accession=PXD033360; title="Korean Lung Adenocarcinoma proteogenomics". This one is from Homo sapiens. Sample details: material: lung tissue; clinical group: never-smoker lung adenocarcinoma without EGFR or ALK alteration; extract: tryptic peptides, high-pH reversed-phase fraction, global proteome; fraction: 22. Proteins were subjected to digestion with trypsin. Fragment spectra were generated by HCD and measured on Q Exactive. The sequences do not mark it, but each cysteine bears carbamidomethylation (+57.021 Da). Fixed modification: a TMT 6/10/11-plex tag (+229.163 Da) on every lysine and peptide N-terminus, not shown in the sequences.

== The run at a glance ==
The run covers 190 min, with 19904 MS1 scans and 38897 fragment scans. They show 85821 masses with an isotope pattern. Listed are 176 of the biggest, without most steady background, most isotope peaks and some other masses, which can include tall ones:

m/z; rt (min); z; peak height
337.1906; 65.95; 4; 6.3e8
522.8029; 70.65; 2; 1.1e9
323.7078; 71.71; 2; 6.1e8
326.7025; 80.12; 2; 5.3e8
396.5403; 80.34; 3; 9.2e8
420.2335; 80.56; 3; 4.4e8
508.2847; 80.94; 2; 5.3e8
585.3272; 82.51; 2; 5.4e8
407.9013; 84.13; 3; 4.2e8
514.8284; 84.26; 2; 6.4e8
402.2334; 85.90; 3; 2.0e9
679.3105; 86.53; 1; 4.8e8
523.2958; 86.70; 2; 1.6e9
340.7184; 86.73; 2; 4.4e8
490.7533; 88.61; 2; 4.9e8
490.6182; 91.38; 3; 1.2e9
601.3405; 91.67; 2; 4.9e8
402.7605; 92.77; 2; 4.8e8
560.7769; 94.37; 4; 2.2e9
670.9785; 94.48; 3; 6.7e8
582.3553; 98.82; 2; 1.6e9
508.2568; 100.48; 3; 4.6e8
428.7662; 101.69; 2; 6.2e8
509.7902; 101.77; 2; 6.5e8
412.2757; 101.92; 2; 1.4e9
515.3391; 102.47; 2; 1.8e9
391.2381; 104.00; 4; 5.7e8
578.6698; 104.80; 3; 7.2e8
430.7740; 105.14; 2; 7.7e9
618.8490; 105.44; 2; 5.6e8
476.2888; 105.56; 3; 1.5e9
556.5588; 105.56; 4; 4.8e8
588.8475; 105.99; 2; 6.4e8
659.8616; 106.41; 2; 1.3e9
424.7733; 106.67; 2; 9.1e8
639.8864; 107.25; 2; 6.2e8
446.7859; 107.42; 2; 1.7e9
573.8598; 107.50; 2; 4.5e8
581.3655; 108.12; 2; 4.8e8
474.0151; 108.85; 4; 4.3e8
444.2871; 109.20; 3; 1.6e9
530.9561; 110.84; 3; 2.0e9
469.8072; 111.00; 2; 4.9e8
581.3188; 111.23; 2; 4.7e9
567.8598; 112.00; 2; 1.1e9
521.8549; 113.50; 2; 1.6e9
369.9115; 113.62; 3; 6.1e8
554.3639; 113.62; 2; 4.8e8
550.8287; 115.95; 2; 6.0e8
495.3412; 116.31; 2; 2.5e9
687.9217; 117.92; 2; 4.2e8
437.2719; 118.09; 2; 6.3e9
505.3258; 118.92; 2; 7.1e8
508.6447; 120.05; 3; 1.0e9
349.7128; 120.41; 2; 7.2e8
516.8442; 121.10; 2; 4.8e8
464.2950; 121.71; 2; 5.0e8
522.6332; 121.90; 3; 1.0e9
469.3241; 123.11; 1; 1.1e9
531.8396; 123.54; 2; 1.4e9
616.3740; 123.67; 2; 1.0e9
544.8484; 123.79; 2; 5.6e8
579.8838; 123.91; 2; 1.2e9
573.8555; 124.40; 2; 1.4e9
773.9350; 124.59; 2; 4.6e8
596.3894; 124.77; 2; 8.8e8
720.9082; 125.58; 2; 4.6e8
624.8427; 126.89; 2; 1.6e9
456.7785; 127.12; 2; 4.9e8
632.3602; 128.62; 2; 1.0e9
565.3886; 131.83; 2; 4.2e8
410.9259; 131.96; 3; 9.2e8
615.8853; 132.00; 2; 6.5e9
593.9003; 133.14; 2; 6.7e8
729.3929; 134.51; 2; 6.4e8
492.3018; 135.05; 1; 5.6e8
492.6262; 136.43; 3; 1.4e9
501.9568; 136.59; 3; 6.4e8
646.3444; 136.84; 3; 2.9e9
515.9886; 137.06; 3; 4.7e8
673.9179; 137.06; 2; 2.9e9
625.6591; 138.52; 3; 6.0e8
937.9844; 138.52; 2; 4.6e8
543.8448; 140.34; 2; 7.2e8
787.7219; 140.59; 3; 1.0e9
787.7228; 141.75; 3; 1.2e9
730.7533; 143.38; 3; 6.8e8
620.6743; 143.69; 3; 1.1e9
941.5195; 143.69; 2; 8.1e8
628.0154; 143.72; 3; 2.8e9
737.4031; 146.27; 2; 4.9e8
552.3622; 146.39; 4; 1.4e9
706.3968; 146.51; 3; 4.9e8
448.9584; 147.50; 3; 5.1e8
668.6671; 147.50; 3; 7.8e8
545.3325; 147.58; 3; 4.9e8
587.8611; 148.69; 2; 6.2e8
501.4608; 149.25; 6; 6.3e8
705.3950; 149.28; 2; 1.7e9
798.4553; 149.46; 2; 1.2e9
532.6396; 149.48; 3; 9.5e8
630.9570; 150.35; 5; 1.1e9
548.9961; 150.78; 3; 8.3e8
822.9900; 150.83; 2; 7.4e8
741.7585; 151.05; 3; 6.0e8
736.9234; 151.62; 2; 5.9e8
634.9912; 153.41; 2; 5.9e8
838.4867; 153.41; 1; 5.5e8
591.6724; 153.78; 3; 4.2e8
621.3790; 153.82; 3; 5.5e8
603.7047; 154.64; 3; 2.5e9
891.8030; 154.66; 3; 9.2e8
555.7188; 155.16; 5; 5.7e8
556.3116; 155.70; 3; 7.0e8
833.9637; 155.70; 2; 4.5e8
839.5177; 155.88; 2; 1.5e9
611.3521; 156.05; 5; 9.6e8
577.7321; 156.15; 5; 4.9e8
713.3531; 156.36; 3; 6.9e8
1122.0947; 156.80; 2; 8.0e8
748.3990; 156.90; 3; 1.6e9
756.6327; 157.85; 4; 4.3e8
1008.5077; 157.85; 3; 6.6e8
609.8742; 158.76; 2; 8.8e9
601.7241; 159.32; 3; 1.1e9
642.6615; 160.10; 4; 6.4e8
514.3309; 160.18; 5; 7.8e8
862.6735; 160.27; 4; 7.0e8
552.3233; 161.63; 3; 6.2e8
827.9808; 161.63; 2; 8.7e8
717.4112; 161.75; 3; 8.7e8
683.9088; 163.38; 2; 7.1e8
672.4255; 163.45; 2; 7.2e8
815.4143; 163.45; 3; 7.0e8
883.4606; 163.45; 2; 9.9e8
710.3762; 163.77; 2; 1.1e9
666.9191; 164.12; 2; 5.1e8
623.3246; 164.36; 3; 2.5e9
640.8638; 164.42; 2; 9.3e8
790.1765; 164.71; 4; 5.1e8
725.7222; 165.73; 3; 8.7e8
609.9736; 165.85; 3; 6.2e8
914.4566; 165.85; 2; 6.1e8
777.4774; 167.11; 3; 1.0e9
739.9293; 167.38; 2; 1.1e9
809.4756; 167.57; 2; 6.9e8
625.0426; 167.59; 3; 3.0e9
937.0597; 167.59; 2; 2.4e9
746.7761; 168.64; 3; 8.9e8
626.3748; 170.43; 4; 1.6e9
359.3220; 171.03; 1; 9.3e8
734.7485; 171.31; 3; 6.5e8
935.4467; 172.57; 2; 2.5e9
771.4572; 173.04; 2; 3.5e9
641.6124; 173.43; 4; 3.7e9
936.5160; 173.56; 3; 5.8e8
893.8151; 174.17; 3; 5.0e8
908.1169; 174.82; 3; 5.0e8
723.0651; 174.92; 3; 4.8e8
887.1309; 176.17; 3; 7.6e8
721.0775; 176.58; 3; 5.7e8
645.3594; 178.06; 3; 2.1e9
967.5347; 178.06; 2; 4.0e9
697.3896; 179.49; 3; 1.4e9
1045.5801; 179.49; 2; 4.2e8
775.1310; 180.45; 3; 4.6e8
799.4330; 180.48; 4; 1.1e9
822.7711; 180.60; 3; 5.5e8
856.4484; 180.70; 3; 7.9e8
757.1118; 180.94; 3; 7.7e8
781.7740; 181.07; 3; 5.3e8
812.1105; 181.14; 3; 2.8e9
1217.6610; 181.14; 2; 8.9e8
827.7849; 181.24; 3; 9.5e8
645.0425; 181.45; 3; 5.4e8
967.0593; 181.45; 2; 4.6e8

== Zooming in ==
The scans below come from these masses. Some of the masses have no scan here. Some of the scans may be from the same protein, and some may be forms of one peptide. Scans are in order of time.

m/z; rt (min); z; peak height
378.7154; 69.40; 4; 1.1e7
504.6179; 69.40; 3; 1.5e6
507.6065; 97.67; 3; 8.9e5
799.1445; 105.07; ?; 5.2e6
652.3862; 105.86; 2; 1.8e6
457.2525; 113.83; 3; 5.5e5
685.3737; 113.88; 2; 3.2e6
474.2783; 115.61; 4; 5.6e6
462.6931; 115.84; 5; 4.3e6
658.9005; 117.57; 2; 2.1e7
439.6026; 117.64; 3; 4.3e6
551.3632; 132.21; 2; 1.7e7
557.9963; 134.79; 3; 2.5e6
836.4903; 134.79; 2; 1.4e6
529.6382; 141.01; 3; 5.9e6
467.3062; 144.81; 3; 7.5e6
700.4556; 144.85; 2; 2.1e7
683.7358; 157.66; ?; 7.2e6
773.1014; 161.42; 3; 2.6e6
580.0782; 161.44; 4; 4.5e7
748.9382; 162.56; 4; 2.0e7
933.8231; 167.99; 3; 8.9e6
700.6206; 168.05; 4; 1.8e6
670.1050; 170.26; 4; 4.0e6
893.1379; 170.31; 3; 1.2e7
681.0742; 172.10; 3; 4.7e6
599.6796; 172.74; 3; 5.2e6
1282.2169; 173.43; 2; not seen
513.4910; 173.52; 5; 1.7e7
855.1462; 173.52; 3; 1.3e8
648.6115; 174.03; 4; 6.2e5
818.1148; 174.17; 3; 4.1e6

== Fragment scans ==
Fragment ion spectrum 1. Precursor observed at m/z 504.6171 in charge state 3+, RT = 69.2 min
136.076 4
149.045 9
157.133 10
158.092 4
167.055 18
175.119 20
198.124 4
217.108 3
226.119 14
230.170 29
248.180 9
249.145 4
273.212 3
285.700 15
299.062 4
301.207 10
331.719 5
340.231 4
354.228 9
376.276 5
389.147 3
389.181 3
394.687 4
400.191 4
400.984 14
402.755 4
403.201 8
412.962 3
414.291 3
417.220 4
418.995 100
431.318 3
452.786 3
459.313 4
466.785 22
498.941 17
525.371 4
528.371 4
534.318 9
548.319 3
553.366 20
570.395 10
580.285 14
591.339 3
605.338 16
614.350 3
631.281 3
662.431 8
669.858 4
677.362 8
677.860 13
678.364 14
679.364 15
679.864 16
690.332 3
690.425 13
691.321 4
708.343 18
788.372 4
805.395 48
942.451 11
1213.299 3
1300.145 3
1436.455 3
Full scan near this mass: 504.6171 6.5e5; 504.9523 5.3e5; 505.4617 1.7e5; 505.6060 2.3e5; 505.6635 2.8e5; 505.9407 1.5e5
Proposed peptides:
1. AIRHPQYNQR (0.99)
Protein: Cathepsin G (CTSG, P08311)
Assignments: {"y(1)": 175.12, "y(3)": 417.22, "y(4)": 580.29, "y(5)": 708.34, "y(6)": 805.40, "y(6)^2": 403.20, "y(7)": 942.45, "b(1)": 301.21, "b(2)": 414.29, "b(3)": 570.40, "b(3)^2": 285.70, "b(4)^2": 354.23, "b(5)^2": 402.76, "b(6)^2": 466.79, "b(7)^2": 548.32, "b(8)^2": 605.34, "y(1)-NH3": 158.09, "y(3)-NH3": 400.19, "y(5)-NH3": 691.32, "y(6)-NH3": 788.37, "y(6)-NH3^2": 394.69, "b(3)-NH3": 553.37, "b(4)-NH3": 690.43, "a(1)": 273.21, "p-NH3^3": 498.94, "int(PQ-CO)": 198.12, "int(PQ)": 226.12, "int(PQY)": 389.18, "int(PQYNQ)": 631.28, "Imm-Y": 136.08, "tag ion": 230.17}

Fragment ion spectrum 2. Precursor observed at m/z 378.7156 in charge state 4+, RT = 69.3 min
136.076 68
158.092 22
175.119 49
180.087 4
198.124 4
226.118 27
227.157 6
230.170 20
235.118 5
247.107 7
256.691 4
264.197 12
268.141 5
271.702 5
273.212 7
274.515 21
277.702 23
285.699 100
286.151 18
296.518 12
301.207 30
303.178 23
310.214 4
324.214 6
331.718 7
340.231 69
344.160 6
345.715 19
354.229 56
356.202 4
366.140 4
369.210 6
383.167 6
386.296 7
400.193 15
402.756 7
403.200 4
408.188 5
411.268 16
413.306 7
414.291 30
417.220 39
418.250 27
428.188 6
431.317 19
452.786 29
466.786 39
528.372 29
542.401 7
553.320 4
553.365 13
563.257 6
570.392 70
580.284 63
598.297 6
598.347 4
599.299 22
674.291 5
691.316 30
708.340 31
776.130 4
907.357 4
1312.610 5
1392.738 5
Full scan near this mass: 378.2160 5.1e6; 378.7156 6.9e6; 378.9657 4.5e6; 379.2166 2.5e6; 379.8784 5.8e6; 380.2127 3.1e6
The same neutral mass as scan 1, in a different charge state and at about the same time. Recurring here: scan 1's b(4)^2, b(5)^2, b(6)^2, y(1), y(3), y(4), y(5) and y(6)^2.
Proposed peptides:
1. AIRHPQYNQR (0.99)
Protein: Cathepsin G (CTSG, P08311)
Assignments: {"y(1)": 175.12, "y(2)": 303.18, "y(3)": 417.22, "y(4)": 580.28, "y(5)": 708.34, "y(6)^2": 403.20, "b(1)": 301.21, "b(2)": 414.29, "b(3)": 570.39, "b(3)^2": 285.70, "b(4)^2": 354.23, "b(5)^2": 402.76, "b(6)^2": 466.79, "y(1)-NH3": 158.09, "y(2)-NH3": 286.15, "y(3)-NH3": 400.19, "y(4)-NH3": 563.26, "y(5)-NH3": 691.32, "b(3)-NH3": 553.37, "b(4)-NH3^2": 345.72, "a(1)": 273.21, "a(2)": 386.30, "a(3)": 542.40, "int(PQ-CO)": 198.12, "int(PQ)": 226.12, "int(HP)": 235.12, "Imm-Y": 136.08, "tag ion": 230.17}

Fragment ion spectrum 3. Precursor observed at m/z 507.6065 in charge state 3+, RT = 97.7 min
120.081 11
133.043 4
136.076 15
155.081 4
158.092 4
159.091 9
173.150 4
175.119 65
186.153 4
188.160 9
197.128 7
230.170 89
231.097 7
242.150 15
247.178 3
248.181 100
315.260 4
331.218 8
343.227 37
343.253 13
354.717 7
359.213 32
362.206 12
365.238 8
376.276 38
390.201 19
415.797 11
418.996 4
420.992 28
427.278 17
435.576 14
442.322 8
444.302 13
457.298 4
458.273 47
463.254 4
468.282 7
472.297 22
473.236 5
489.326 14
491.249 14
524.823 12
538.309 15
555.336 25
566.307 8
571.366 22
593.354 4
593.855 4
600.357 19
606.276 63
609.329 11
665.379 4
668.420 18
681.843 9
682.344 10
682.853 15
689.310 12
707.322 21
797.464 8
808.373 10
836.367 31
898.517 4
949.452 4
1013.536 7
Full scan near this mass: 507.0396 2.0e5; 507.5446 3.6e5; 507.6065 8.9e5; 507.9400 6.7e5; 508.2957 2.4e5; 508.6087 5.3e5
Proposed peptides:
1. CTDTELQLRR (0.99)
Protein: Phosphatidylinositol 3,4,5-trisphosphate-dependent Rac exchanger 1 protein (PREX1, Q8TCU6)
Assignments: {"y(1)": 175.12, "y(2)": 331.22, "y(3)": 444.30, "y(5)^2": 343.23, "y(7)^2": 458.27, "y(9)^2": 566.31, "b(1)": 390.20, "b(2)": 491.25, "b(3)": 606.28, "b(4)": 707.32, "b(5)": 836.37, "b(6)": 949.45, "y(1)-NH3": 158.09, "y(3)-NH3": 427.28, "y(4)-NH3": 555.34, "y(5)-NH3": 668.42, "y(6)-NH3": 797.46, "y(7)-NH3": 898.52, "y(8)-NH3": 1013.54, "b(2)-H2O": 473.24, "b(4)-H2O": 689.31, "a(1)": 362.21, "a(2)": 463.25, "a(5)": 808.37, "int(TE)": 231.10, "int(LQ)": 242.15, "Imm-C(cam)": 133.04, "tag ion": 230.17}

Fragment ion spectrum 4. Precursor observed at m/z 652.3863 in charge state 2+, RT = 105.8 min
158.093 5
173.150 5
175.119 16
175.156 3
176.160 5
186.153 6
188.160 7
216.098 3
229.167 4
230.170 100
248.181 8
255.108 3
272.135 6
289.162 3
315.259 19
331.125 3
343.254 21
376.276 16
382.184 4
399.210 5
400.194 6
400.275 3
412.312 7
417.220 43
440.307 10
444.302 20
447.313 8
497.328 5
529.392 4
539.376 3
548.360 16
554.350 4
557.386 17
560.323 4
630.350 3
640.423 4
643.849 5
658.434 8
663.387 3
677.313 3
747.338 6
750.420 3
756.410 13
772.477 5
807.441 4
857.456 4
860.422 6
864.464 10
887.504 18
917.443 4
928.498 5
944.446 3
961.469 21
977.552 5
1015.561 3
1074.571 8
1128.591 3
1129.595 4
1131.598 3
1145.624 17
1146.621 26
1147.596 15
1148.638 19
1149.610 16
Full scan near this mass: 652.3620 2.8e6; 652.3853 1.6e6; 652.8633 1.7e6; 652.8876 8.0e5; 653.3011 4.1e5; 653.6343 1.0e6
Proposed peptides:
1. PLGGSDTAK (0.99)
Protein: Synaptic vesicle membrane protein VAT-1 homolog (VAT1, Q99536)
Assignments: {"y(1)": 376.28, "y(2)": 447.31, "y(3)": 548.36, "y(4)": 663.39, "y(5)": 750.42, "y(6)": 807.44, "y(7)": 864.46, "y(8)": 977.55, "b(2)": 440.31, "b(3)": 497.33, "b(4)": 554.35, "b(6)": 756.41, "b(7)": 857.46, "b(8)": 928.50, "a(2)": 412.31, "tag ion": 230.17}

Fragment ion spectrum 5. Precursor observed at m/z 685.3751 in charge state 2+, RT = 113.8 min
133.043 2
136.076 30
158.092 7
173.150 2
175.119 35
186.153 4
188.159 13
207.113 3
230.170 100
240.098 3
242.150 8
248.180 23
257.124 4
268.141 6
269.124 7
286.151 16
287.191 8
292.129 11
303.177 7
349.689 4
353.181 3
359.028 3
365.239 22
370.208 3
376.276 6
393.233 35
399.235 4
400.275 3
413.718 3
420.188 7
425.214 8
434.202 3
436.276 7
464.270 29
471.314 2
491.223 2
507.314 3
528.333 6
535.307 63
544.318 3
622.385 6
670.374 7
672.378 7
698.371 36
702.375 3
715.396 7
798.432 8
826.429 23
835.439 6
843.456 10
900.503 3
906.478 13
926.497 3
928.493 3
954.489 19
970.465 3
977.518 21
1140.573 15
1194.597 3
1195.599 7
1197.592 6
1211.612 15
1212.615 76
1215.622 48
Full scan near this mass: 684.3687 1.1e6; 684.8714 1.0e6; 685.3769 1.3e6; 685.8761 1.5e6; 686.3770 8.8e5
Proposed peptides:
1. YAAYQQLQR (0.99)
Protein: Sulfiredoxin-1 (SRXN1, Q9BYN0)
Assignments: {"y(1)": 175.12, "y(2)": 303.18, "y(4)": 544.32, "y(5)": 672.38, "y(6)": 835.44, "y(7)": 906.48, "y(8)": 977.52, "b(1)": 393.23, "b(2)": 464.27, "b(3)": 535.31, "b(4)": 698.37, "b(5)": 826.43, "b(6)": 954.49, "y(1)-NH3": 158.09, "y(2)-NH3": 286.15, "y(3)-NH3": 399.24, "a(1)": 365.24, "a(2)": 436.28, "a(3)": 507.31, "a(4)": 670.37, "a(5)": 798.43, "a(6)": 926.50, "int(QL)": 242.15, "int(QQ)": 257.12, "int(YQ)": 292.13, "int(QQL)": 370.21, "int(YQQ)": 420.19, "int(AAYQ)": 434.20, "int(AYQQ)": 491.22, "Imm-Y": 136.08, "tag ion": 230.17}

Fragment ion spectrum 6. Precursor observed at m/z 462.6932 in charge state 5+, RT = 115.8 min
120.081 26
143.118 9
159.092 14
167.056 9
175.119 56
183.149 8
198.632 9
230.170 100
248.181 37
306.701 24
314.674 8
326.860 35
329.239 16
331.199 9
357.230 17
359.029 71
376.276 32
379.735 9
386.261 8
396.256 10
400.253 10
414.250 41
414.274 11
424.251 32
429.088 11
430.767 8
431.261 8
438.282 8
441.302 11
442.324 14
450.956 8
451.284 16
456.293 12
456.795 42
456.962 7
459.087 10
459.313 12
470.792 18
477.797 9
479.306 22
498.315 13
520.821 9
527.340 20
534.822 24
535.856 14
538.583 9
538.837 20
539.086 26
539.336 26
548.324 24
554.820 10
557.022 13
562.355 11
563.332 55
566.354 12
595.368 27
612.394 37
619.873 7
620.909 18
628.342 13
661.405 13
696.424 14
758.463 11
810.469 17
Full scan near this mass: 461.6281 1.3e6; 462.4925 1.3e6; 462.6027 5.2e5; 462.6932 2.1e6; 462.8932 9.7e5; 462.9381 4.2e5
Proposed peptides:
1. VLRDNIQGITKPAIRR at M+1 (0.99)
Protein: Histone H4 (H4C1, P62805)
Assignments: {"y(1)": 175.12, "y(5)": 612.39, "y(5)^2": 306.70, "y(7)^2": 535.86, "y(9)^2": 620.91, "y(9)^3": 414.27, "y(10)^3": 456.96, "b(1)": 329.24, "b(2)": 442.32, "b(4)^2": 357.23, "b(5)^2": 414.25, "b(6)^2": 470.79, "b(7)^2": 534.82, "b(8)^2": 563.33, "b(9)^2": 619.87, "b(11)^3": 566.35, "y(4)-NH3": 498.32, "y(5)-NH3": 595.37, "y(7)-NH3^2": 527.34, "b(4)-NH3": 696.42, "b(5)-NH3": 810.47, "b(8)-NH3^2": 554.82, "p-NH3^5": 459.09, "int(PAIR)": 438.28, "tag ion": 230.17}

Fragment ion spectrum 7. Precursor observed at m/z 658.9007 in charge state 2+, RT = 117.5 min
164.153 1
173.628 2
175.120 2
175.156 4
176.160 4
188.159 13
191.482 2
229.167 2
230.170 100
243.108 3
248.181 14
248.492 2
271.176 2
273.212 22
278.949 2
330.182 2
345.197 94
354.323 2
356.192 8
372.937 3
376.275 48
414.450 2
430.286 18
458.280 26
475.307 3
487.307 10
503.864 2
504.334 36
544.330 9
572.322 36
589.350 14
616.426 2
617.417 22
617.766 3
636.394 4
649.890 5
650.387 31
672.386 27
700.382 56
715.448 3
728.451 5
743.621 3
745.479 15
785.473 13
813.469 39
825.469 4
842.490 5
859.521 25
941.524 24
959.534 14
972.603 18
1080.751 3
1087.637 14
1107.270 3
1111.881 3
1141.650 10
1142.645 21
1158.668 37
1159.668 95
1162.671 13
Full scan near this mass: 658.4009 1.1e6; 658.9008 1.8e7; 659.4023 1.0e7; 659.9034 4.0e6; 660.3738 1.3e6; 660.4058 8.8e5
Proposed peptides:
1. DINQLQK (0.99)
Protein: Villin-like protein (VILL, O15195)
Assignments: {"y(1)": 376.28, "y(2)": 504.33, "y(3)": 617.42, "y(4)": 745.48, "y(5)": 859.52, "y(6)": 972.60, "b(1)": 345.20, "b(2)": 458.28, "b(3)": 572.32, "b(4)": 700.38, "b(5)": 813.47, "b(6)": 941.52, "y(2)-NH3": 487.31, "y(4)-NH3": 728.45, "y(5)-NH3": 842.49, "a(2)": 430.29, "a(3)": 544.33, "a(4)": 672.39, "a(5)": 785.47, "p-H2O^2": 649.89, "p-NH3^2": 650.39, "int(NQ)": 243.11, "int(INQ)": 356.19, "tag ion": 230.17}

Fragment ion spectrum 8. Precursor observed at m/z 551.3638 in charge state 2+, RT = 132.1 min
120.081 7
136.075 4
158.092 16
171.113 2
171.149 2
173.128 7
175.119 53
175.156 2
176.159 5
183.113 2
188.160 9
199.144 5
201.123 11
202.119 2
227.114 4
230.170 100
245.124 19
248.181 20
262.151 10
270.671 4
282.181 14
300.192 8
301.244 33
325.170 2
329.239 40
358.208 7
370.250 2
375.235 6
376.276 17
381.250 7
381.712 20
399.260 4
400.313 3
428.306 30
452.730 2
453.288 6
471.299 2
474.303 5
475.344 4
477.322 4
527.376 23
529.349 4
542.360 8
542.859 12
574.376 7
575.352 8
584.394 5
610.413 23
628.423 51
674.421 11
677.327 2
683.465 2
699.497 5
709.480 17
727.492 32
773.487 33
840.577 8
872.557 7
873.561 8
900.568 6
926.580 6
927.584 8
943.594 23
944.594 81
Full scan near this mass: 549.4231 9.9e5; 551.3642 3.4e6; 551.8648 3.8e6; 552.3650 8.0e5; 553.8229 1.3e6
Proposed peptides:
1. VVVTVISR (0.99)
Protein: Villin-like protein (VILL, O15195)
Assignments: {"y(1)": 175.12, "y(2)": 262.15, "y(3)": 375.24, "y(4)": 474.30, "y(5)": 575.35, "y(6)": 674.42, "y(7)": 773.49, "b(1)": 329.24, "b(2)": 428.31, "b(3)": 527.38, "b(4)": 628.42, "b(5)": 727.49, "b(6)": 840.58, "y(1)-NH3": 158.09, "y(2)-NH3": 245.12, "y(3)-NH3": 358.21, "b(4)-H2O": 610.41, "b(5)-H2O": 709.48, "a(1)": 301.24, "a(2)": 400.31, "a(5)": 699.50, "p-H2O^2": 542.36, "int(VV-CO)": 171.15, "int(VT-CO)": 173.13, "int(VT-H2O)": 183.11, "int(VV)": 199.14, "int(VT)": 201.12, "int(VVT-H2O)": 282.18, "int(VVT)": 300.19, "int(VVTV)": 399.26, "tag ion": 230.17}

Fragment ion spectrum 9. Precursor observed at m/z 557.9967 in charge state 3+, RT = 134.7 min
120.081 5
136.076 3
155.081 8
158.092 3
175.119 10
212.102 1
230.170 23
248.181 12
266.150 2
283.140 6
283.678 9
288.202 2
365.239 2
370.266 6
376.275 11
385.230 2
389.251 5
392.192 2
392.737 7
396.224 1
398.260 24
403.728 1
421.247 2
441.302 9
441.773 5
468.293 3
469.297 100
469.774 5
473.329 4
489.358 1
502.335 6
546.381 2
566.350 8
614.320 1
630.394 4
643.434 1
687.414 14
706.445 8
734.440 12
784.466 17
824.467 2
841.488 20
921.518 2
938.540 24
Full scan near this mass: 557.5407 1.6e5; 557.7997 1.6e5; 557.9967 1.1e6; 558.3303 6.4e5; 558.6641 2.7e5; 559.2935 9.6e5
Proposed peptides:
1. PAAPPAPGPGQLTLR (0.99)
Protein: Synaptic vesicle membrane protein VAT-1 homolog (VAT1, Q99536)
Assignments: {"y(1)": 175.12, "y(2)": 288.20, "y(3)": 389.25, "y(4)": 502.34, "y(5)": 630.39, "y(6)": 687.41, "y(7)": 784.47, "y(7)^2": 392.74, "y(8)": 841.49, "y(8)^2": 421.25, "y(9)": 938.54, "y(9)^2": 469.77, "b(2)": 398.26, "b(3)": 469.30, "b(4)": 566.35, "b(6)": 734.44, "y(1)-NH3": 158.09, "y(8)-NH3": 824.47, "y(9)-NH3": 921.52, "a(2)": 370.27, "a(3)": 441.30, "a(6)": 706.45, "int(PG)": 155.08, "int(GPG)": 212.10, "int(APP)": 266.15, "int(PGQ)": 283.14, "int(PGQL)": 396.22, "tag ion": 230.17}

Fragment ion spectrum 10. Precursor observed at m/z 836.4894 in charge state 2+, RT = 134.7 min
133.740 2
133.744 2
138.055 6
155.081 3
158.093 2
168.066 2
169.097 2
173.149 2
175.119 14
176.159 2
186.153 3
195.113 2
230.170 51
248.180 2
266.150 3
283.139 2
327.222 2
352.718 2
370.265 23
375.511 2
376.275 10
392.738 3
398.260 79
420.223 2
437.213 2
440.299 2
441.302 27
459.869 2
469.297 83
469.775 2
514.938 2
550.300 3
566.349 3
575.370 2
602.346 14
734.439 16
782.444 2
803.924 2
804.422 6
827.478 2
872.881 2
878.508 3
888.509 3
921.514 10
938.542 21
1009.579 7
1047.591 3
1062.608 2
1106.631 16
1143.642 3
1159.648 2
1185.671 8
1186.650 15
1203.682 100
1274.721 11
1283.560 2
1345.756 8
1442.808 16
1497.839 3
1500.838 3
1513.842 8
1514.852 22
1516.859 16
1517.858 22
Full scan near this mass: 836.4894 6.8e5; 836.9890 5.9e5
Same neutral mass as scan 9, in a different charge state and at about the same time. The peaks in common include scan 9's b(2), b(3), b(4), b(6), y(1), y(7)^2, y(9) and y(9)^2.
Proposed peptides:
1. PAAPPAPGPGQLTLR (0.99)
Protein: Synaptic vesicle membrane protein VAT-1 homolog (VAT1, Q99536)
Assignments: {"y(1)": 175.12, "y(7)^2": 392.74, "y(9)": 938.54, "y(9)^2": 469.78, "y(10)": 1009.58, "y(11)": 1106.63, "y(12)": 1203.68, "y(12)^2": 602.35, "y(13)": 1274.72, "y(14)": 1345.76, "b(1)": 327.22, "b(2)": 398.26, "b(3)": 469.30, "b(4)": 566.35, "b(6)": 734.44, "b(8)": 888.51, "y(1)-NH3": 158.09, "y(9)-NH3": 921.51, "y(12)-H2O": 1185.67, "y(12)-NH3": 1186.65, "a(2)": 370.27, "a(3)": 441.30, "p-H2O^2": 827.48, "int(PG)": 155.08, "int(AP)": 169.10, "int(PP)": 195.11, "int(APP)": 266.15, "int(PGQ)": 283.14, "int(PPAPG)": 420.22, "int(PGPGQ)": 437.21, "int(PGPGQL)": 550.30, "tag ion": 230.17}

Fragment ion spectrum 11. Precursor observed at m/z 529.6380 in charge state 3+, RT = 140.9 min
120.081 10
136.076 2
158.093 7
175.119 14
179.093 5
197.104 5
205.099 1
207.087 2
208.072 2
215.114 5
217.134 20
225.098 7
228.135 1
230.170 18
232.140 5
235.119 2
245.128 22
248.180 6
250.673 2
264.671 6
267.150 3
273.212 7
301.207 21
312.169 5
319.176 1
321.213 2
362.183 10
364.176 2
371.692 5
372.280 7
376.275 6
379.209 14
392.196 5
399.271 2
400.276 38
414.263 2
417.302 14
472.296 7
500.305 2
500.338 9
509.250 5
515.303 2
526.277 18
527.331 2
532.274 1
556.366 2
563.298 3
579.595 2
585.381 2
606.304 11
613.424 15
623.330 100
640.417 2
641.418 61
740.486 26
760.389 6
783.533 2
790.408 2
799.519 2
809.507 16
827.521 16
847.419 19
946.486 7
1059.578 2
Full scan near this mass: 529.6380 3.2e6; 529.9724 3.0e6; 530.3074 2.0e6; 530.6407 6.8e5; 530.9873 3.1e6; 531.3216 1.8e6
Proposed peptides:
1. AVQIVSHPFFGR (0.99)
Protein: ER degradation-enhancing alpha-mannosidase-like protein 3 (EDEM3, Q9BZQ6)
Assignments: {"y(1)": 175.12, "y(2)": 232.14, "y(3)": 379.21, "y(4)": 526.28, "y(5)": 623.33, "y(5)^2": 312.17, "y(6)": 760.39, "y(7)": 847.42, "y(8)": 946.49, "y(9)": 1059.58, "b(1)": 301.21, "b(2)": 400.28, "b(4)": 641.42, "b(5)": 740.49, "b(6)": 827.52, "y(1)-NH3": 158.09, "y(2)-NH3": 215.11, "y(3)-NH3": 362.18, "y(4)-NH3": 509.25, "y(5)-NH3": 606.30, "b(6)-H2O": 809.51, "a(1)": 273.21, "a(2)": 372.28, "a(3)": 500.34, "a(4)": 613.42, "a(6)": 799.52, "int(SH-CO)": 197.10, "int(FG)": 205.10, "int(SH-H2O)": 207.09, "int(PF-CO)": 217.13, "int(SH)": 225.10, "int(VQ)": 228.14, "int(HP)": 235.12, "int(PF)": 245.13, "int(PFF)": 392.20, "Imm-F": 120.08, "tag ion": 230.17}

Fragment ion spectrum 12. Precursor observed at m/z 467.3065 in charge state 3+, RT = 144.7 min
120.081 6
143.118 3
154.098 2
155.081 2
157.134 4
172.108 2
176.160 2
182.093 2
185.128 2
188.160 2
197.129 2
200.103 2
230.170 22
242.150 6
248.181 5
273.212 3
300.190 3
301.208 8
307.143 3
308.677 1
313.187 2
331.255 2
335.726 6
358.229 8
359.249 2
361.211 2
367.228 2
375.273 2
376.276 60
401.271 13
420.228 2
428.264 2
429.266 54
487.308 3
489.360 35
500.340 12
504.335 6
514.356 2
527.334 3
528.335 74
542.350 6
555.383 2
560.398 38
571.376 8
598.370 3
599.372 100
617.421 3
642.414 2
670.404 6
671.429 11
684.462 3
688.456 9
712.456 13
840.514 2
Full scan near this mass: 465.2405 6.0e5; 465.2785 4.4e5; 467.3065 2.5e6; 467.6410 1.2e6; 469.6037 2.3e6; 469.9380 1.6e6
Proposed peptides:
1. AGAVALQALK (0.99)
Protein: Villin-like protein (VILL, O15195)
Assignments: {"y(1)": 376.28, "y(2)": 489.36, "y(3)": 560.40, "y(4)": 688.46, "y(5)^2": 401.27, "b(1)": 301.21, "b(2)": 358.23, "b(3)": 429.27, "b(4)": 528.34, "b(5)": 599.37, "b(6)": 712.46, "b(7)": 840.51, "y(1)-NH3": 359.25, "y(4)-NH3": 671.43, "a(1)": 273.21, "a(4)": 500.34, "a(5)": 571.38, "a(6)": 684.46, "int(AL-CO)": 157.13, "int(QA-CO)": 172.11, "int(AL)": 185.13, "int(QA)": 200.10, "int(LQ)": 242.15, "int(ALQ)": 313.19, "tag ion": 230.17}

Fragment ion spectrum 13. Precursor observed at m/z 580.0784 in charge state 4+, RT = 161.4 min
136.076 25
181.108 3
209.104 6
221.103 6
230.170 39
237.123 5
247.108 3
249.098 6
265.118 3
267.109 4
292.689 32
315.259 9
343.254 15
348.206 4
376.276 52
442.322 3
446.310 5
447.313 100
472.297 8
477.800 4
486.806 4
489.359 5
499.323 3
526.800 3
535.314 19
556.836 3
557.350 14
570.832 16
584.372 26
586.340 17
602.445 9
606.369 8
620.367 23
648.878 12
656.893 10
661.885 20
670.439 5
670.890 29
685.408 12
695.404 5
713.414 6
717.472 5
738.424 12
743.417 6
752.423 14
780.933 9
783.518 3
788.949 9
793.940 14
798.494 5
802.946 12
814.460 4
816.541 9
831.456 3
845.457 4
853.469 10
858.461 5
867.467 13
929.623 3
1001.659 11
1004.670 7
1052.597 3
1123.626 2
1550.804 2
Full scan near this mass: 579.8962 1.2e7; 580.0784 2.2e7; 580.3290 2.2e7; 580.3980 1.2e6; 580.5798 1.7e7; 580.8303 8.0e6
Proposed peptides:
1. LENVIRDAVTYTEHAK (0.99)
Protein: Histone H4 (H4C1, P62805)
Assignments: {"y(1)": 376.28, "y(2)": 447.31, "y(3)": 584.37, "y(3)^2": 292.69, "y(4)": 713.41, "y(5)": 814.46, "b(1)": 343.25, "b(2)": 472.30, "b(3)": 586.34, "b(4)": 685.41, "b(5)": 798.49, "b(6)^2": 477.80, "b(7)^2": 535.31, "b(8)^2": 570.83, "b(9)^2": 620.37, "b(10)^2": 670.89, "b(11)^2": 752.42, "b(12)^2": 802.95, "b(13)^2": 867.47, "y(4)-H2O": 695.40, "y(4)-H2O^2": 348.21, "b(7)-NH3": 1052.60, "b(7)-NH3^2": 526.80, "b(8)-NH3": 1123.63, "b(10)-H2O^2": 661.89, "b(11)-H2O^2": 743.42, "b(12)-H2O^2": 793.94, "b(13)-H2O^2": 858.46, "a(1)": 315.26, "int(HA-CO)": 181.11, "int(HA)": 209.10, "int(TY-CO)": 237.12, "int(TY-H2O)": 247.11, "int(EH-H2O)": 249.10, "int(TY)": 265.12, "int(EH)": 267.11, "Imm-Y": 136.08, "tag ion": 230.17}

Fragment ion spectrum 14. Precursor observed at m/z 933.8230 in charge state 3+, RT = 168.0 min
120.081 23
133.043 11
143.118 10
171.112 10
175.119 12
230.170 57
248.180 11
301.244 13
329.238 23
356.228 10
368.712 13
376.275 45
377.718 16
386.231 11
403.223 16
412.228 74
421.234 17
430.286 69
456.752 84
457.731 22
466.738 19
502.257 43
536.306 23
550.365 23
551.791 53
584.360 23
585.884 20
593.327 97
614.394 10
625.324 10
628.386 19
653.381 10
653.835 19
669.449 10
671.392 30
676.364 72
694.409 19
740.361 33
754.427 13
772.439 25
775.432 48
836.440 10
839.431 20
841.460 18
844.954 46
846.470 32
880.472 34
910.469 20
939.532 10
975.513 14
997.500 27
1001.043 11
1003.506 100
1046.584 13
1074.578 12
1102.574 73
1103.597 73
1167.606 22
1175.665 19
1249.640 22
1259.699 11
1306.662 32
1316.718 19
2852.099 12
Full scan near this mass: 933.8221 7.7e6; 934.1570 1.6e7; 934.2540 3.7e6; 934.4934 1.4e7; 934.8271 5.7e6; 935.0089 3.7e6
Proposed peptides:
1. VTPGSTCAVFGLGGVGLSAVM[Oxidation]GCK (0.99)
Protein: All-trans-retinol dehydrogenase [NAD(+)] ADH1B (ADH1B, P00325) (or a close relative)
Assignments: {"y(1)": 376.28, "y(2)": 536.31, "y(3)": 593.33, "y(4)": 740.36, "y(5)": 839.43, "y(6)": 910.47, "y(7)": 997.50, "y(9)": 1167.61, "b(1)": 329.24, "b(2)": 430.29, "b(4)": 584.36, "b(5)": 671.39, "b(6)": 772.44, "b(8)": 1003.51, "b(9)": 1102.57, "b(10)": 1249.64, "b(11)": 1306.66, "y(4)-CH4SO": 676.36, "y(5)-CH4SO": 775.43, "y(6)-CH4SO": 846.47, "y(8)-CH4SO": 1046.58, "y(10)-NH3^2": 625.32, "y(11)-CH4SO": 1259.70, "y(11)-NH3^2": 653.84, "y(12)-CH4SO": 1316.72, "b(5)-H2O": 653.38, "b(6)-H2O": 754.43, "a(1)": 301.24, "a(8)": 975.51, "a(9)": 1074.58, "int(AV-CO)": 143.12, "int(AV)": 171.11, "Imm-F": 120.08, "Imm-C(cam)": 133.04, "tag ion": 230.17}

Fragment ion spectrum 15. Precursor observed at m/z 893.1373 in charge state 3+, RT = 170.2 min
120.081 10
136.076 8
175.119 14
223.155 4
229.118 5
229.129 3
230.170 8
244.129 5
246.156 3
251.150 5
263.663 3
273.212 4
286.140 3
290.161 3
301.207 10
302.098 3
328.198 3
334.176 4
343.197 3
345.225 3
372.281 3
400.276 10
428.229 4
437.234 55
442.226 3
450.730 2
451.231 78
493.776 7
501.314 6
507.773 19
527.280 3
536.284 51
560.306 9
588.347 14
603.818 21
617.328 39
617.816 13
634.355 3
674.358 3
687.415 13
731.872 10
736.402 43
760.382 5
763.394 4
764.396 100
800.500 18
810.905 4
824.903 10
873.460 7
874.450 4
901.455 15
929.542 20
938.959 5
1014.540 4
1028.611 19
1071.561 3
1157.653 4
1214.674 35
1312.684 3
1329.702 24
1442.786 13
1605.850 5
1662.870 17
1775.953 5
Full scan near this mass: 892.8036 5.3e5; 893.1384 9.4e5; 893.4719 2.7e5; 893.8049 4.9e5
Proposed peptides:
1. AVCGFHLGYLDGEVELVSGVVAR at M+1 (0.99)
Protein: Synaptic vesicle membrane protein VAT-1 homolog (VAT1, Q99536)
Assignments: {"y(1)": 175.12, "y(2)": 246.16, "y(3)": 345.23, "y(5)": 501.31, "y(6)": 588.35, "y(7)": 687.42, "y(8)": 800.50, "y(9)": 929.54, "y(10)": 1028.61, "y(11)": 1157.65, "y(12)": 1214.67, "y(13)": 1329.70, "y(14)": 1442.79, "y(15)": 1605.85, "y(16)": 1662.87, "y(17)": 1775.95, "b(1)": 301.21, "b(2)": 400.28, "b(3)": 560.31, "b(4)": 617.33, "b(5)": 764.40, "b(6)": 901.46, "b(6)^2": 451.23, "b(7)": 1014.54, "b(7)^2": 507.77, "b(8)": 1071.56, "b(8)^2": 536.28, "b(9)^2": 617.82, "b(10)^2": 674.36, "b(11)^2": 731.87, "b(12)^2": 760.38, "b(13)^2": 824.90, "b(15)^2": 938.96, "y(2)-NH3": 229.13, "y(3)-NH3": 328.20, "y(13)-NH3": 1312.68, "b(6)-H2O^2": 442.23, "b(8)-H2O^2": 527.28, "a(1)": 273.21, "a(2)": 372.28, "a(5)": 736.40, "a(6)": 873.46, "int(HL-CO)": 223.16, "int(LD)": 229.12, "int(VSG)": 244.13, "int(HL)": 251.15, "int(LDG)": 286.14, "int(DGE)": 302.10, "int(LGY)": 334.18, "int(VSGV)": 343.20, "Imm-F": 120.08, "Imm-Y": 136.08, "tag ion": 230.17}

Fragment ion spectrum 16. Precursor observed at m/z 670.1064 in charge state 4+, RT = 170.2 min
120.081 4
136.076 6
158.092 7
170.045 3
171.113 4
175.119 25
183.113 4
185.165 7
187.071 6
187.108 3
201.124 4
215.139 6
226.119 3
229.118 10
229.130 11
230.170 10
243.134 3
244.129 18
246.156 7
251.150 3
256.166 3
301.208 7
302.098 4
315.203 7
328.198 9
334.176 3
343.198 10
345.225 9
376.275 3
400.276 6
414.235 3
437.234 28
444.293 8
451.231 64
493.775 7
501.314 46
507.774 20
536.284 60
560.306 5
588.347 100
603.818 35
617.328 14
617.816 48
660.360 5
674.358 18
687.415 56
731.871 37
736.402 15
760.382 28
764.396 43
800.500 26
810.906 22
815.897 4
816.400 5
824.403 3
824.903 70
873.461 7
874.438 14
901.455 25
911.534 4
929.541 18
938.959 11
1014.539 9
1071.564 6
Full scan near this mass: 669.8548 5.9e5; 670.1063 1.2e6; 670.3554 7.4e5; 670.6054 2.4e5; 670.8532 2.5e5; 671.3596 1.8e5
Proposed peptides:
1. AVCGFHLGYLDGEVELVSGVVAR at M+1 (0.99)
Protein: Synaptic vesicle membrane protein VAT-1 homolog (VAT1, Q99536)
Assignments: {"y(1)": 175.12, "y(2)": 246.16, "y(3)": 345.23, "y(4)": 444.29, "y(5)": 501.31, "y(6)": 588.35, "y(7)": 687.42, "y(8)": 800.50, "y(9)": 929.54, "b(1)": 301.21, "b(2)": 400.28, "b(3)": 560.31, "b(4)": 617.33, "b(5)": 764.40, "b(6)": 901.46, "b(6)^2": 451.23, "b(7)": 1014.54, "b(7)^2": 507.77, "b(8)": 1071.56, "b(8)^2": 536.28, "b(9)^2": 617.82, "b(10)^2": 674.36, "b(11)^2": 731.87, "b(12)^2": 760.38, "b(13)^2": 824.90, "b(14)^2": 874.44, "b(15)^2": 938.96, "y(1)-NH3": 158.09, "y(2)-NH3": 229.13, "y(3)-NH3": 328.20, "y(9)-H2O": 911.53, "b(13)-H2O^2": 815.90, "a(5)": 736.40, "a(6)": 873.46, "int(LG)": 171.11, "int(GE)": 187.07, "int(VS)": 187.11, "int(LD-CO)": 201.12, "int(EL-CO)": 215.14, "int(VSG-H2O)": 226.12, "int(LD)": 229.12, "int(EL)": 243.13, "int(VSG)": 244.13, "int(HL)": 251.15, "int(GVV)": 256.17, "int(DGE)": 302.10, "int(LGY)": 334.18, "int(VSGV)": 343.20, "Imm-F": 120.08, "Imm-Y": 136.08, "tag ion": 230.17, "b(13)-H2O^2 M+1": 816.40}

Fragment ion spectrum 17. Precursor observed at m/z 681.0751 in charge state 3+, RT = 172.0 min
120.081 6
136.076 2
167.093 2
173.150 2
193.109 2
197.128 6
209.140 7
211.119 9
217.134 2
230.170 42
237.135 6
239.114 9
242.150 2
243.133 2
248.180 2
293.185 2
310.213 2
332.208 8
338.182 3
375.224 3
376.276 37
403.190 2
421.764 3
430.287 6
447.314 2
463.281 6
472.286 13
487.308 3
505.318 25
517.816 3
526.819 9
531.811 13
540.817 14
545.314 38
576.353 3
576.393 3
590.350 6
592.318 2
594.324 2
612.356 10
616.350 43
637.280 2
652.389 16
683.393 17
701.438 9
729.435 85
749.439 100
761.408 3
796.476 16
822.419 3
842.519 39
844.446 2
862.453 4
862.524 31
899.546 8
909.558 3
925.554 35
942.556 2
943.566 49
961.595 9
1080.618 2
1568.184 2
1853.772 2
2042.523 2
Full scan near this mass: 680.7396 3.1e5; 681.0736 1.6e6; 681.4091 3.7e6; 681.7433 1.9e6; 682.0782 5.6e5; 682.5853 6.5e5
Proposed peptides:
1. SLDALITHVLPFEK (0.99)
Protein: All-trans-retinol dehydrogenase [NAD(+)] ADH1B (ADH1B, P00325) (or a close relative)
Assignments: {"y(1)": 376.28, "y(2)": 505.32, "y(3)": 652.39, "y(4)": 749.44, "y(4)^2": 375.22, "y(5)": 862.52, "y(6)": 961.60, "b(2)": 430.29, "b(3)": 545.31, "b(4)": 616.35, "b(5)": 729.44, "b(6)": 842.52, "b(7)": 943.57, "b(8)": 1080.62, "b(8)^2": 540.82, "b(9)^2": 590.35, "y(2)-H2O": 487.31, "b(7)-H2O": 925.55, "b(8)-H2O^2": 531.81, "a(5)": 701.44, "int(HV-CO)": 209.14, "int(TH-CO)": 211.12, "int(HV)": 237.14, "int(TH)": 239.11, "int(VLP)": 310.21, "int(THV)": 338.18, "Imm-F": 120.08, "tag ion": 230.17}

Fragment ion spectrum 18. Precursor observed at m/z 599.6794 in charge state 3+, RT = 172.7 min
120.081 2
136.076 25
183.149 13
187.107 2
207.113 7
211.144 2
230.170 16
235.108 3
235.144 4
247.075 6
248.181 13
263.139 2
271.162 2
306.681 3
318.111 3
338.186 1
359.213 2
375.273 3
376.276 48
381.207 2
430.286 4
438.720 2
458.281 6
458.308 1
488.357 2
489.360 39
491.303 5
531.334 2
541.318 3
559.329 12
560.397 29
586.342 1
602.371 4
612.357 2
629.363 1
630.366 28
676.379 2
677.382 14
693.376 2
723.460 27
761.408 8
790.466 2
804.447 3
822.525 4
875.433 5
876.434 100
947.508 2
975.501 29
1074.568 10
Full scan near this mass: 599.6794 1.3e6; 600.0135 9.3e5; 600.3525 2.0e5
Proposed peptides:
1. T[Formyl]VTAMDVVYALK (0.85)
Protein: Histone H4 (H4C1, P62805)
Assignments: {"y(1)": 376.28, "y(2)": 489.36, "y(3)": 560.40, "y(4)": 723.46, "y(5)": 822.53, "b(1)": 359.21, "b(2)": 458.28, "b(3)": 559.33, "b(4)": 630.37, "b(5)": 761.41, "b(6)": 876.43, "b(7)": 975.50, "b(8)": 1074.57, "b(3)-H2O": 541.32, "b(4)-H2O": 612.36, "a(2)": 430.29, "a(3)": 531.33, "a(4)": 602.37, "a(7)": 947.51, "int(YA-CO)": 207.11, "int(YA)": 235.11, "int(VY-CO)": 235.14, "int(MD)": 247.08, "int(VY)": 263.14, "int(AMD)": 318.11, "Imm-Y": 136.08, "tag ion": 230.17}

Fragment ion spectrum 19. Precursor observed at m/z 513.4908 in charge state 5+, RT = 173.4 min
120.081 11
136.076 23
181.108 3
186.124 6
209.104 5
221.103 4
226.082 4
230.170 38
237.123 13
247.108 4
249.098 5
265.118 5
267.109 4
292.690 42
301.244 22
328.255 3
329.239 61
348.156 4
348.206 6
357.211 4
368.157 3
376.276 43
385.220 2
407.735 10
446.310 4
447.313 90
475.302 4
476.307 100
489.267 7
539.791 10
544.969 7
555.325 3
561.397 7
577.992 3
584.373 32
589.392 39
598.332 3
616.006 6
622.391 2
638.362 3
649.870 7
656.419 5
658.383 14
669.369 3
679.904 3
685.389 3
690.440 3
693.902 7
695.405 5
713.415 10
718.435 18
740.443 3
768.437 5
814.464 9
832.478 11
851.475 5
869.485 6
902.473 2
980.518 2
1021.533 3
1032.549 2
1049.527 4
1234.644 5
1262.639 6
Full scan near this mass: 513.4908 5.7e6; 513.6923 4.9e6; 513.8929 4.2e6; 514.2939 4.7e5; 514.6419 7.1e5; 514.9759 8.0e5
Against scan 13, the neutral mass is about 246.13 Da heavier. The peaks in common include scan 13's y(1), y(2), y(3), y(3)^2, y(4) and y(5). Moved by the same mass, divided by the ion's charge: that scan's b(1) to 589.39 (b(3) here), b(2) to 718.44 (b(4) here), b(3) to 832.48 (b(5) here), b(7)^2 to 658.38 (b(9)^2 here), b(8)^2 to 693.90 (b(10)^2 here).
Proposed peptides:
1. VFLENVIRDAVTYTEHAK (0.99)
Protein: Histone H4 (H4C1, P62805)
Assignments: {"y(1)": 376.28, "y(2)": 447.31, "y(3)": 584.37, "y(3)^2": 292.69, "y(4)": 713.42, "y(4)^2": 357.21, "y(5)": 814.46, "y(5)^2": 407.74, "y(6)^2": 489.27, "y(7)^2": 539.79, "y(12)^3": 544.97, "y(13)^3": 577.99, "y(14)^3": 616.01, "b(1)": 329.24, "b(2)": 476.31, "b(3)": 589.39, "b(4)": 718.44, "b(5)": 832.48, "b(9)^2": 658.38, "b(10)^2": 693.90, "y(4)-H2O": 695.41, "y(4)-H2O^2": 348.21, "b(9)-NH3^2": 649.87, "b(10)-NH3^2": 685.39, "a(1)": 301.24, "a(3)": 561.40, "a(4)": 690.44, "int(HA-CO)": 181.11, "int(HA)": 209.10, "int(TY-CO)": 237.12, "int(TY-H2O)": 247.11, "int(EH-H2O)": 249.10, "int(TY)": 265.12, "int(EH)": 267.11, "int(TEH)": 368.16, "int(IRD)": 385.22, "Imm-F": 120.08, "Imm-Y": 136.08, "tag ion": 230.17}

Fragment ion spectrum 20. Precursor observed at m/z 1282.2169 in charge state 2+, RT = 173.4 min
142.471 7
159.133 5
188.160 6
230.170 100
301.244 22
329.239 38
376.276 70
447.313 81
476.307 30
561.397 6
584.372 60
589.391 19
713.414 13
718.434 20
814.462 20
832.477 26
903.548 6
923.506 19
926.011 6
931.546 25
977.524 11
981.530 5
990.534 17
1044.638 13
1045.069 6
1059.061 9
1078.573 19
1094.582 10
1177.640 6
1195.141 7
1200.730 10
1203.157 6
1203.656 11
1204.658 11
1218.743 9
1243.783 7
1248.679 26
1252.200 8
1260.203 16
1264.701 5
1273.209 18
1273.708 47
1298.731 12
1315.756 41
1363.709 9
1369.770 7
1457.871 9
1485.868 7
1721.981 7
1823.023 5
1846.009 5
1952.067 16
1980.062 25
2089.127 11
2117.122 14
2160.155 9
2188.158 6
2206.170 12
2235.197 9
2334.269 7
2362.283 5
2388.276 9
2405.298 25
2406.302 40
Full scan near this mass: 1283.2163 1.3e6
The same neutral mass as scan 19, at another charge and at about the same time. Recurring here: scan 19's b(3), b(4), b(5), y(1), y(2), y(3), y(4) and y(5).
Proposed peptides:
1. VFLENVIRDAVTYTEHAK (0.99)
Protein: Histone H4 (H4C1, P62805)
Assignments: {"y(1)": 376.28, "y(2)": 447.31, "y(3)": 584.37, "y(4)": 713.41, "y(5)": 814.46, "y(6)": 977.52, "y(7)": 1078.57, "y(8)": 1177.64, "y(9)": 1248.68, "y(10)": 1363.71, "y(14)": 1846.01, "y(14)^2": 923.51, "y(17)": 2235.20, "b(1)": 329.24, "b(2)": 476.31, "b(3)": 589.39, "b(4)": 718.43, "b(5)": 832.48, "b(6)": 931.55, "b(7)": 1044.64, "b(8)": 1200.73, "b(9)": 1315.76, "b(11)": 1485.87, "b(14)^2": 926.01, "b(15)": 1980.06, "b(15)^2": 990.53, "b(16)": 2117.12, "b(16)^2": 1059.06, "b(17)": 2188.16, "b(17)^2": 1094.58, "b(9)-NH3": 1298.73, "b(10)-NH3": 1369.77, "b(15)-H2O^2": 981.53, "a(1)": 301.24, "a(3)": 561.40, "a(6)": 903.55, "a(11)": 1457.87, "a(15)": 1952.07, "a(16)": 2089.13, "a(17)": 2160.16, "p-H2O^2": 1273.21, "p-NH3^2": 1273.71, "tag ion": 230.17}

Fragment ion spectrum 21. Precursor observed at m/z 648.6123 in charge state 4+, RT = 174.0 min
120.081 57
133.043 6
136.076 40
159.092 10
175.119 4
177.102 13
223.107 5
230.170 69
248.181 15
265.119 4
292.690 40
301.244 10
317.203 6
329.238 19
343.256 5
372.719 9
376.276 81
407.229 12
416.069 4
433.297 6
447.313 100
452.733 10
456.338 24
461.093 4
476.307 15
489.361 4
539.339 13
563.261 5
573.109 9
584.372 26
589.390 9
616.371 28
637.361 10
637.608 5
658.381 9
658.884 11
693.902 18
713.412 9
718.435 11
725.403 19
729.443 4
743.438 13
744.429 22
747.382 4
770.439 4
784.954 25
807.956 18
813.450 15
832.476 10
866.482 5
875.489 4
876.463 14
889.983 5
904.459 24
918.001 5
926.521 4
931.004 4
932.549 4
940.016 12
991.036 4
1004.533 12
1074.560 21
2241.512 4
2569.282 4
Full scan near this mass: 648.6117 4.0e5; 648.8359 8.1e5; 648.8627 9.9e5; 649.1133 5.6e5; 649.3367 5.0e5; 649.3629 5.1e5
Against scan 20, this peptide measures about 28.00 Da heavier. Recurring here: scan 20's b(2), b(3), b(4), b(5), y(1), y(2), y(3) and y(4). Moved by the same mass, divided by the ion's charge: that scan's b(14)^2 to 940.02, b(15)^2 to 1004.53.
Proposed peptides:
1. VFLENVIRDAVT[Formyl]YTEHAK (0.70)
2. VFLENVIRDAVTYT[Formyl]EHAK (0.20)
Protein: Histone H4 (H4C1, P62805)
Assignments (top candidate): {"y(1)": 376.28, "y(2)": 447.31, "y(3)": 584.37, "y(3)^2": 292.69, "y(4)": 713.41, "b(1)": 329.24, "b(2)": 476.31, "b(3)": 589.39, "b(4)": 718.44, "b(5)": 832.48, "b(9)^2": 658.38, "b(10)^2": 693.90, "b(11)^2": 743.44, "b(12)^2": 807.96, "b(14)^2": 940.02, "b(15)^2": 1004.53, "b(14)-H2O^2": 931.00, "a(1)": 301.24, "int(YT)": 265.12, "Imm-F": 120.08, "Imm-Y": 136.08, "tag ion": 230.17, "b(9)^2 M+1": 658.88}

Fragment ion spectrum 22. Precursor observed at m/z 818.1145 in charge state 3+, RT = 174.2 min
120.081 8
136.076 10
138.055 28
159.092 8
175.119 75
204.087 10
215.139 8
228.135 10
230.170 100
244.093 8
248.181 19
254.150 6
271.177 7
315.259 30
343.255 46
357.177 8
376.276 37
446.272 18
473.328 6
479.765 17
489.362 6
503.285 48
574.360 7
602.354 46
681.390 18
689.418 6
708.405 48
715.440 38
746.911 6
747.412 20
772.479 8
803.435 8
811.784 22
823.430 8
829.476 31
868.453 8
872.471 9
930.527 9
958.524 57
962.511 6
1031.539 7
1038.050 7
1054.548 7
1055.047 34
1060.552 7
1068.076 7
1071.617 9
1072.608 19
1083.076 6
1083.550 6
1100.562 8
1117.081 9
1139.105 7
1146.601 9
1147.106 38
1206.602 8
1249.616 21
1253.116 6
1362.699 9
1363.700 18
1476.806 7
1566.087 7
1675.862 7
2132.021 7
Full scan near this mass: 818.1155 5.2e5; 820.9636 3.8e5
Proposed peptides:
1. LCVLNEILGTERDYVGTLR at M+2 (0.99)
Protein: Phosphatidylinositol 3,4,5-trisphosphate-dependent Rac exchanger 1 protein (PREX1, Q8TCU6)
Assignments: {"y(1)": 175.12, "y(4)": 446.27, "y(6)": 708.41, "y(7)": 823.43, "y(13)^2": 746.91, "y(15)^2": 868.45, "y(18)^2": 1054.55, "b(1)": 343.26, "b(2)": 503.29, "b(3)": 602.35, "b(4)": 715.44, "b(5)": 829.48, "b(6)": 958.52, "b(7)": 1071.62, "b(16)^2": 1031.54, "y(2)-NH3": 271.18, "y(8)-NH3": 962.51, "y(11)-NH3": 1249.62, "y(12)-NH3": 1362.70, "a(1)": 315.26, "a(3)": 574.36, "a(6)": 930.53, "int(TL)": 215.14, "int(LN)": 228.14, "int(NE)": 244.09, "int(LNE)": 357.18, "Imm-Y": 136.08, "tag ion": 230.17, "y(13)^2 M+1": 747.41, "y(18)^2 M+1": 1055.05, "y(12)-NH3 M+1": 1363.70}

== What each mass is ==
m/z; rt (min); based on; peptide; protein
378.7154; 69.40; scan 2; AIRHPQYNQR; CTSG
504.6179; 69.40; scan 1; AIRHPQYNQR; CTSG
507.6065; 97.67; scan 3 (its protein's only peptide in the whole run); CTDTELQLRR; PREX1 (rests on one peptide)
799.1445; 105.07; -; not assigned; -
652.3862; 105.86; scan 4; PLGGSDTAK; VAT1
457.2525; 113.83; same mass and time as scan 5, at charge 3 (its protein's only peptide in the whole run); YAAYQQLQR; SRXN1 (rests on one peptide)
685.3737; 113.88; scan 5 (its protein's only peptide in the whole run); YAAYQQLQR; SRXN1 (rests on one peptide)
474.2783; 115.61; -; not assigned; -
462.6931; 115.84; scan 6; VLRDNIQGITKPAIRR at M+1; H4C1
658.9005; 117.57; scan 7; DINQLQK; VILL
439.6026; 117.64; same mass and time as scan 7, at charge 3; DINQLQK; VILL
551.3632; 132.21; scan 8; VVVTVISR; VILL
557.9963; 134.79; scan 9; PAAPPAPGPGQLTLR; VAT1
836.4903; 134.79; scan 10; PAAPPAPGPGQLTLR; VAT1
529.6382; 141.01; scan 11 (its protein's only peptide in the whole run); AVQIVSHPFFGR; EDEM3 (rests on one peptide)
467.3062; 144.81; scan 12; AGAVALQALK; VILL
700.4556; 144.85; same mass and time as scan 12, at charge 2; AGAVALQALK; VILL
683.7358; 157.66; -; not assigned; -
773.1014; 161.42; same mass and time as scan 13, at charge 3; LENVIRDAVTYTEHAK; H4C1
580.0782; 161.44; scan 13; LENVIRDAVTYTEHAK; H4C1
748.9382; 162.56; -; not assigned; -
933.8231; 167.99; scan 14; VTPGSTCAVFGLGGVGLSAVM[Oxidation]GCK; ADH1B (or a close relative)
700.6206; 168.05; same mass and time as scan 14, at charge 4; VTPGSTCAVFGLGGVGLSAVM[Oxidation]GCK; ADH1B (or a close relative)
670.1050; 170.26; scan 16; AVCGFHLGYLDGEVELVSGVVAR at M+1; VAT1
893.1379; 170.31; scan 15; AVCGFHLGYLDGEVELVSGVVAR at M+1; VAT1
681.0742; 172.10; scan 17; SLDALITHVLPFEK; ADH1B (or a close relative)
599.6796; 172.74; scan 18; T[Formyl]VTAMDVVYALK; H4C1
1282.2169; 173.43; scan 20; VFLENVIRDAVTYTEHAK; H4C1
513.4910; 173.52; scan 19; VFLENVIRDAVTYTEHAK; H4C1
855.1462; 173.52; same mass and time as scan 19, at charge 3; VFLENVIRDAVTYTEHAK; H4C1
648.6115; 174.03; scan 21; VFLENVIRDAVT[Formyl]YTEHAK (site uncertain); H4C1
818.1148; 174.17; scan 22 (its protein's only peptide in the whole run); LCVLNEILGTERDYVGTLR at M+2; PREX1 (rests on one peptide)

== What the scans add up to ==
- Scans 3 and 22: 2 peptides of Phosphatidylinositol 3,4,5-trisphosphate-dependent Rac exchanger 1 protein (PREX1, Q8TCU6). These scans cover residues 51-69 and 1314-1323 of its 1659 residues.
- Scans 4, 9, 10, 15 and 16: 3 peptides of Synaptic vesicle membrane protein VAT-1 homolog (VAT1, Q99536). These scans cover residues 68-82, 263-271 and 322-344 of its 393 residues.
- Scans 6, 13, 18, 19, 20 and 21: 4 peptides of Histone H4 (H4C1, P62805). These scans cover residues 22-37, 61-78 and 81-92 of its 103 residues.
- Scans 7, 8 and 12: 3 peptides of Villin-like protein (VILL, O15195). These scans cover residues 242-248, 565-572 and 751-760 of its 856 residues.
- Scans 14 and 17: 2 peptides of All-trans-retinol dehydrogenase [NAD(+)] ADH1B (ADH1B, P00325). These scans cover residues 190-213 and 342-355 of its 375 residues. Each could also come from a close relative.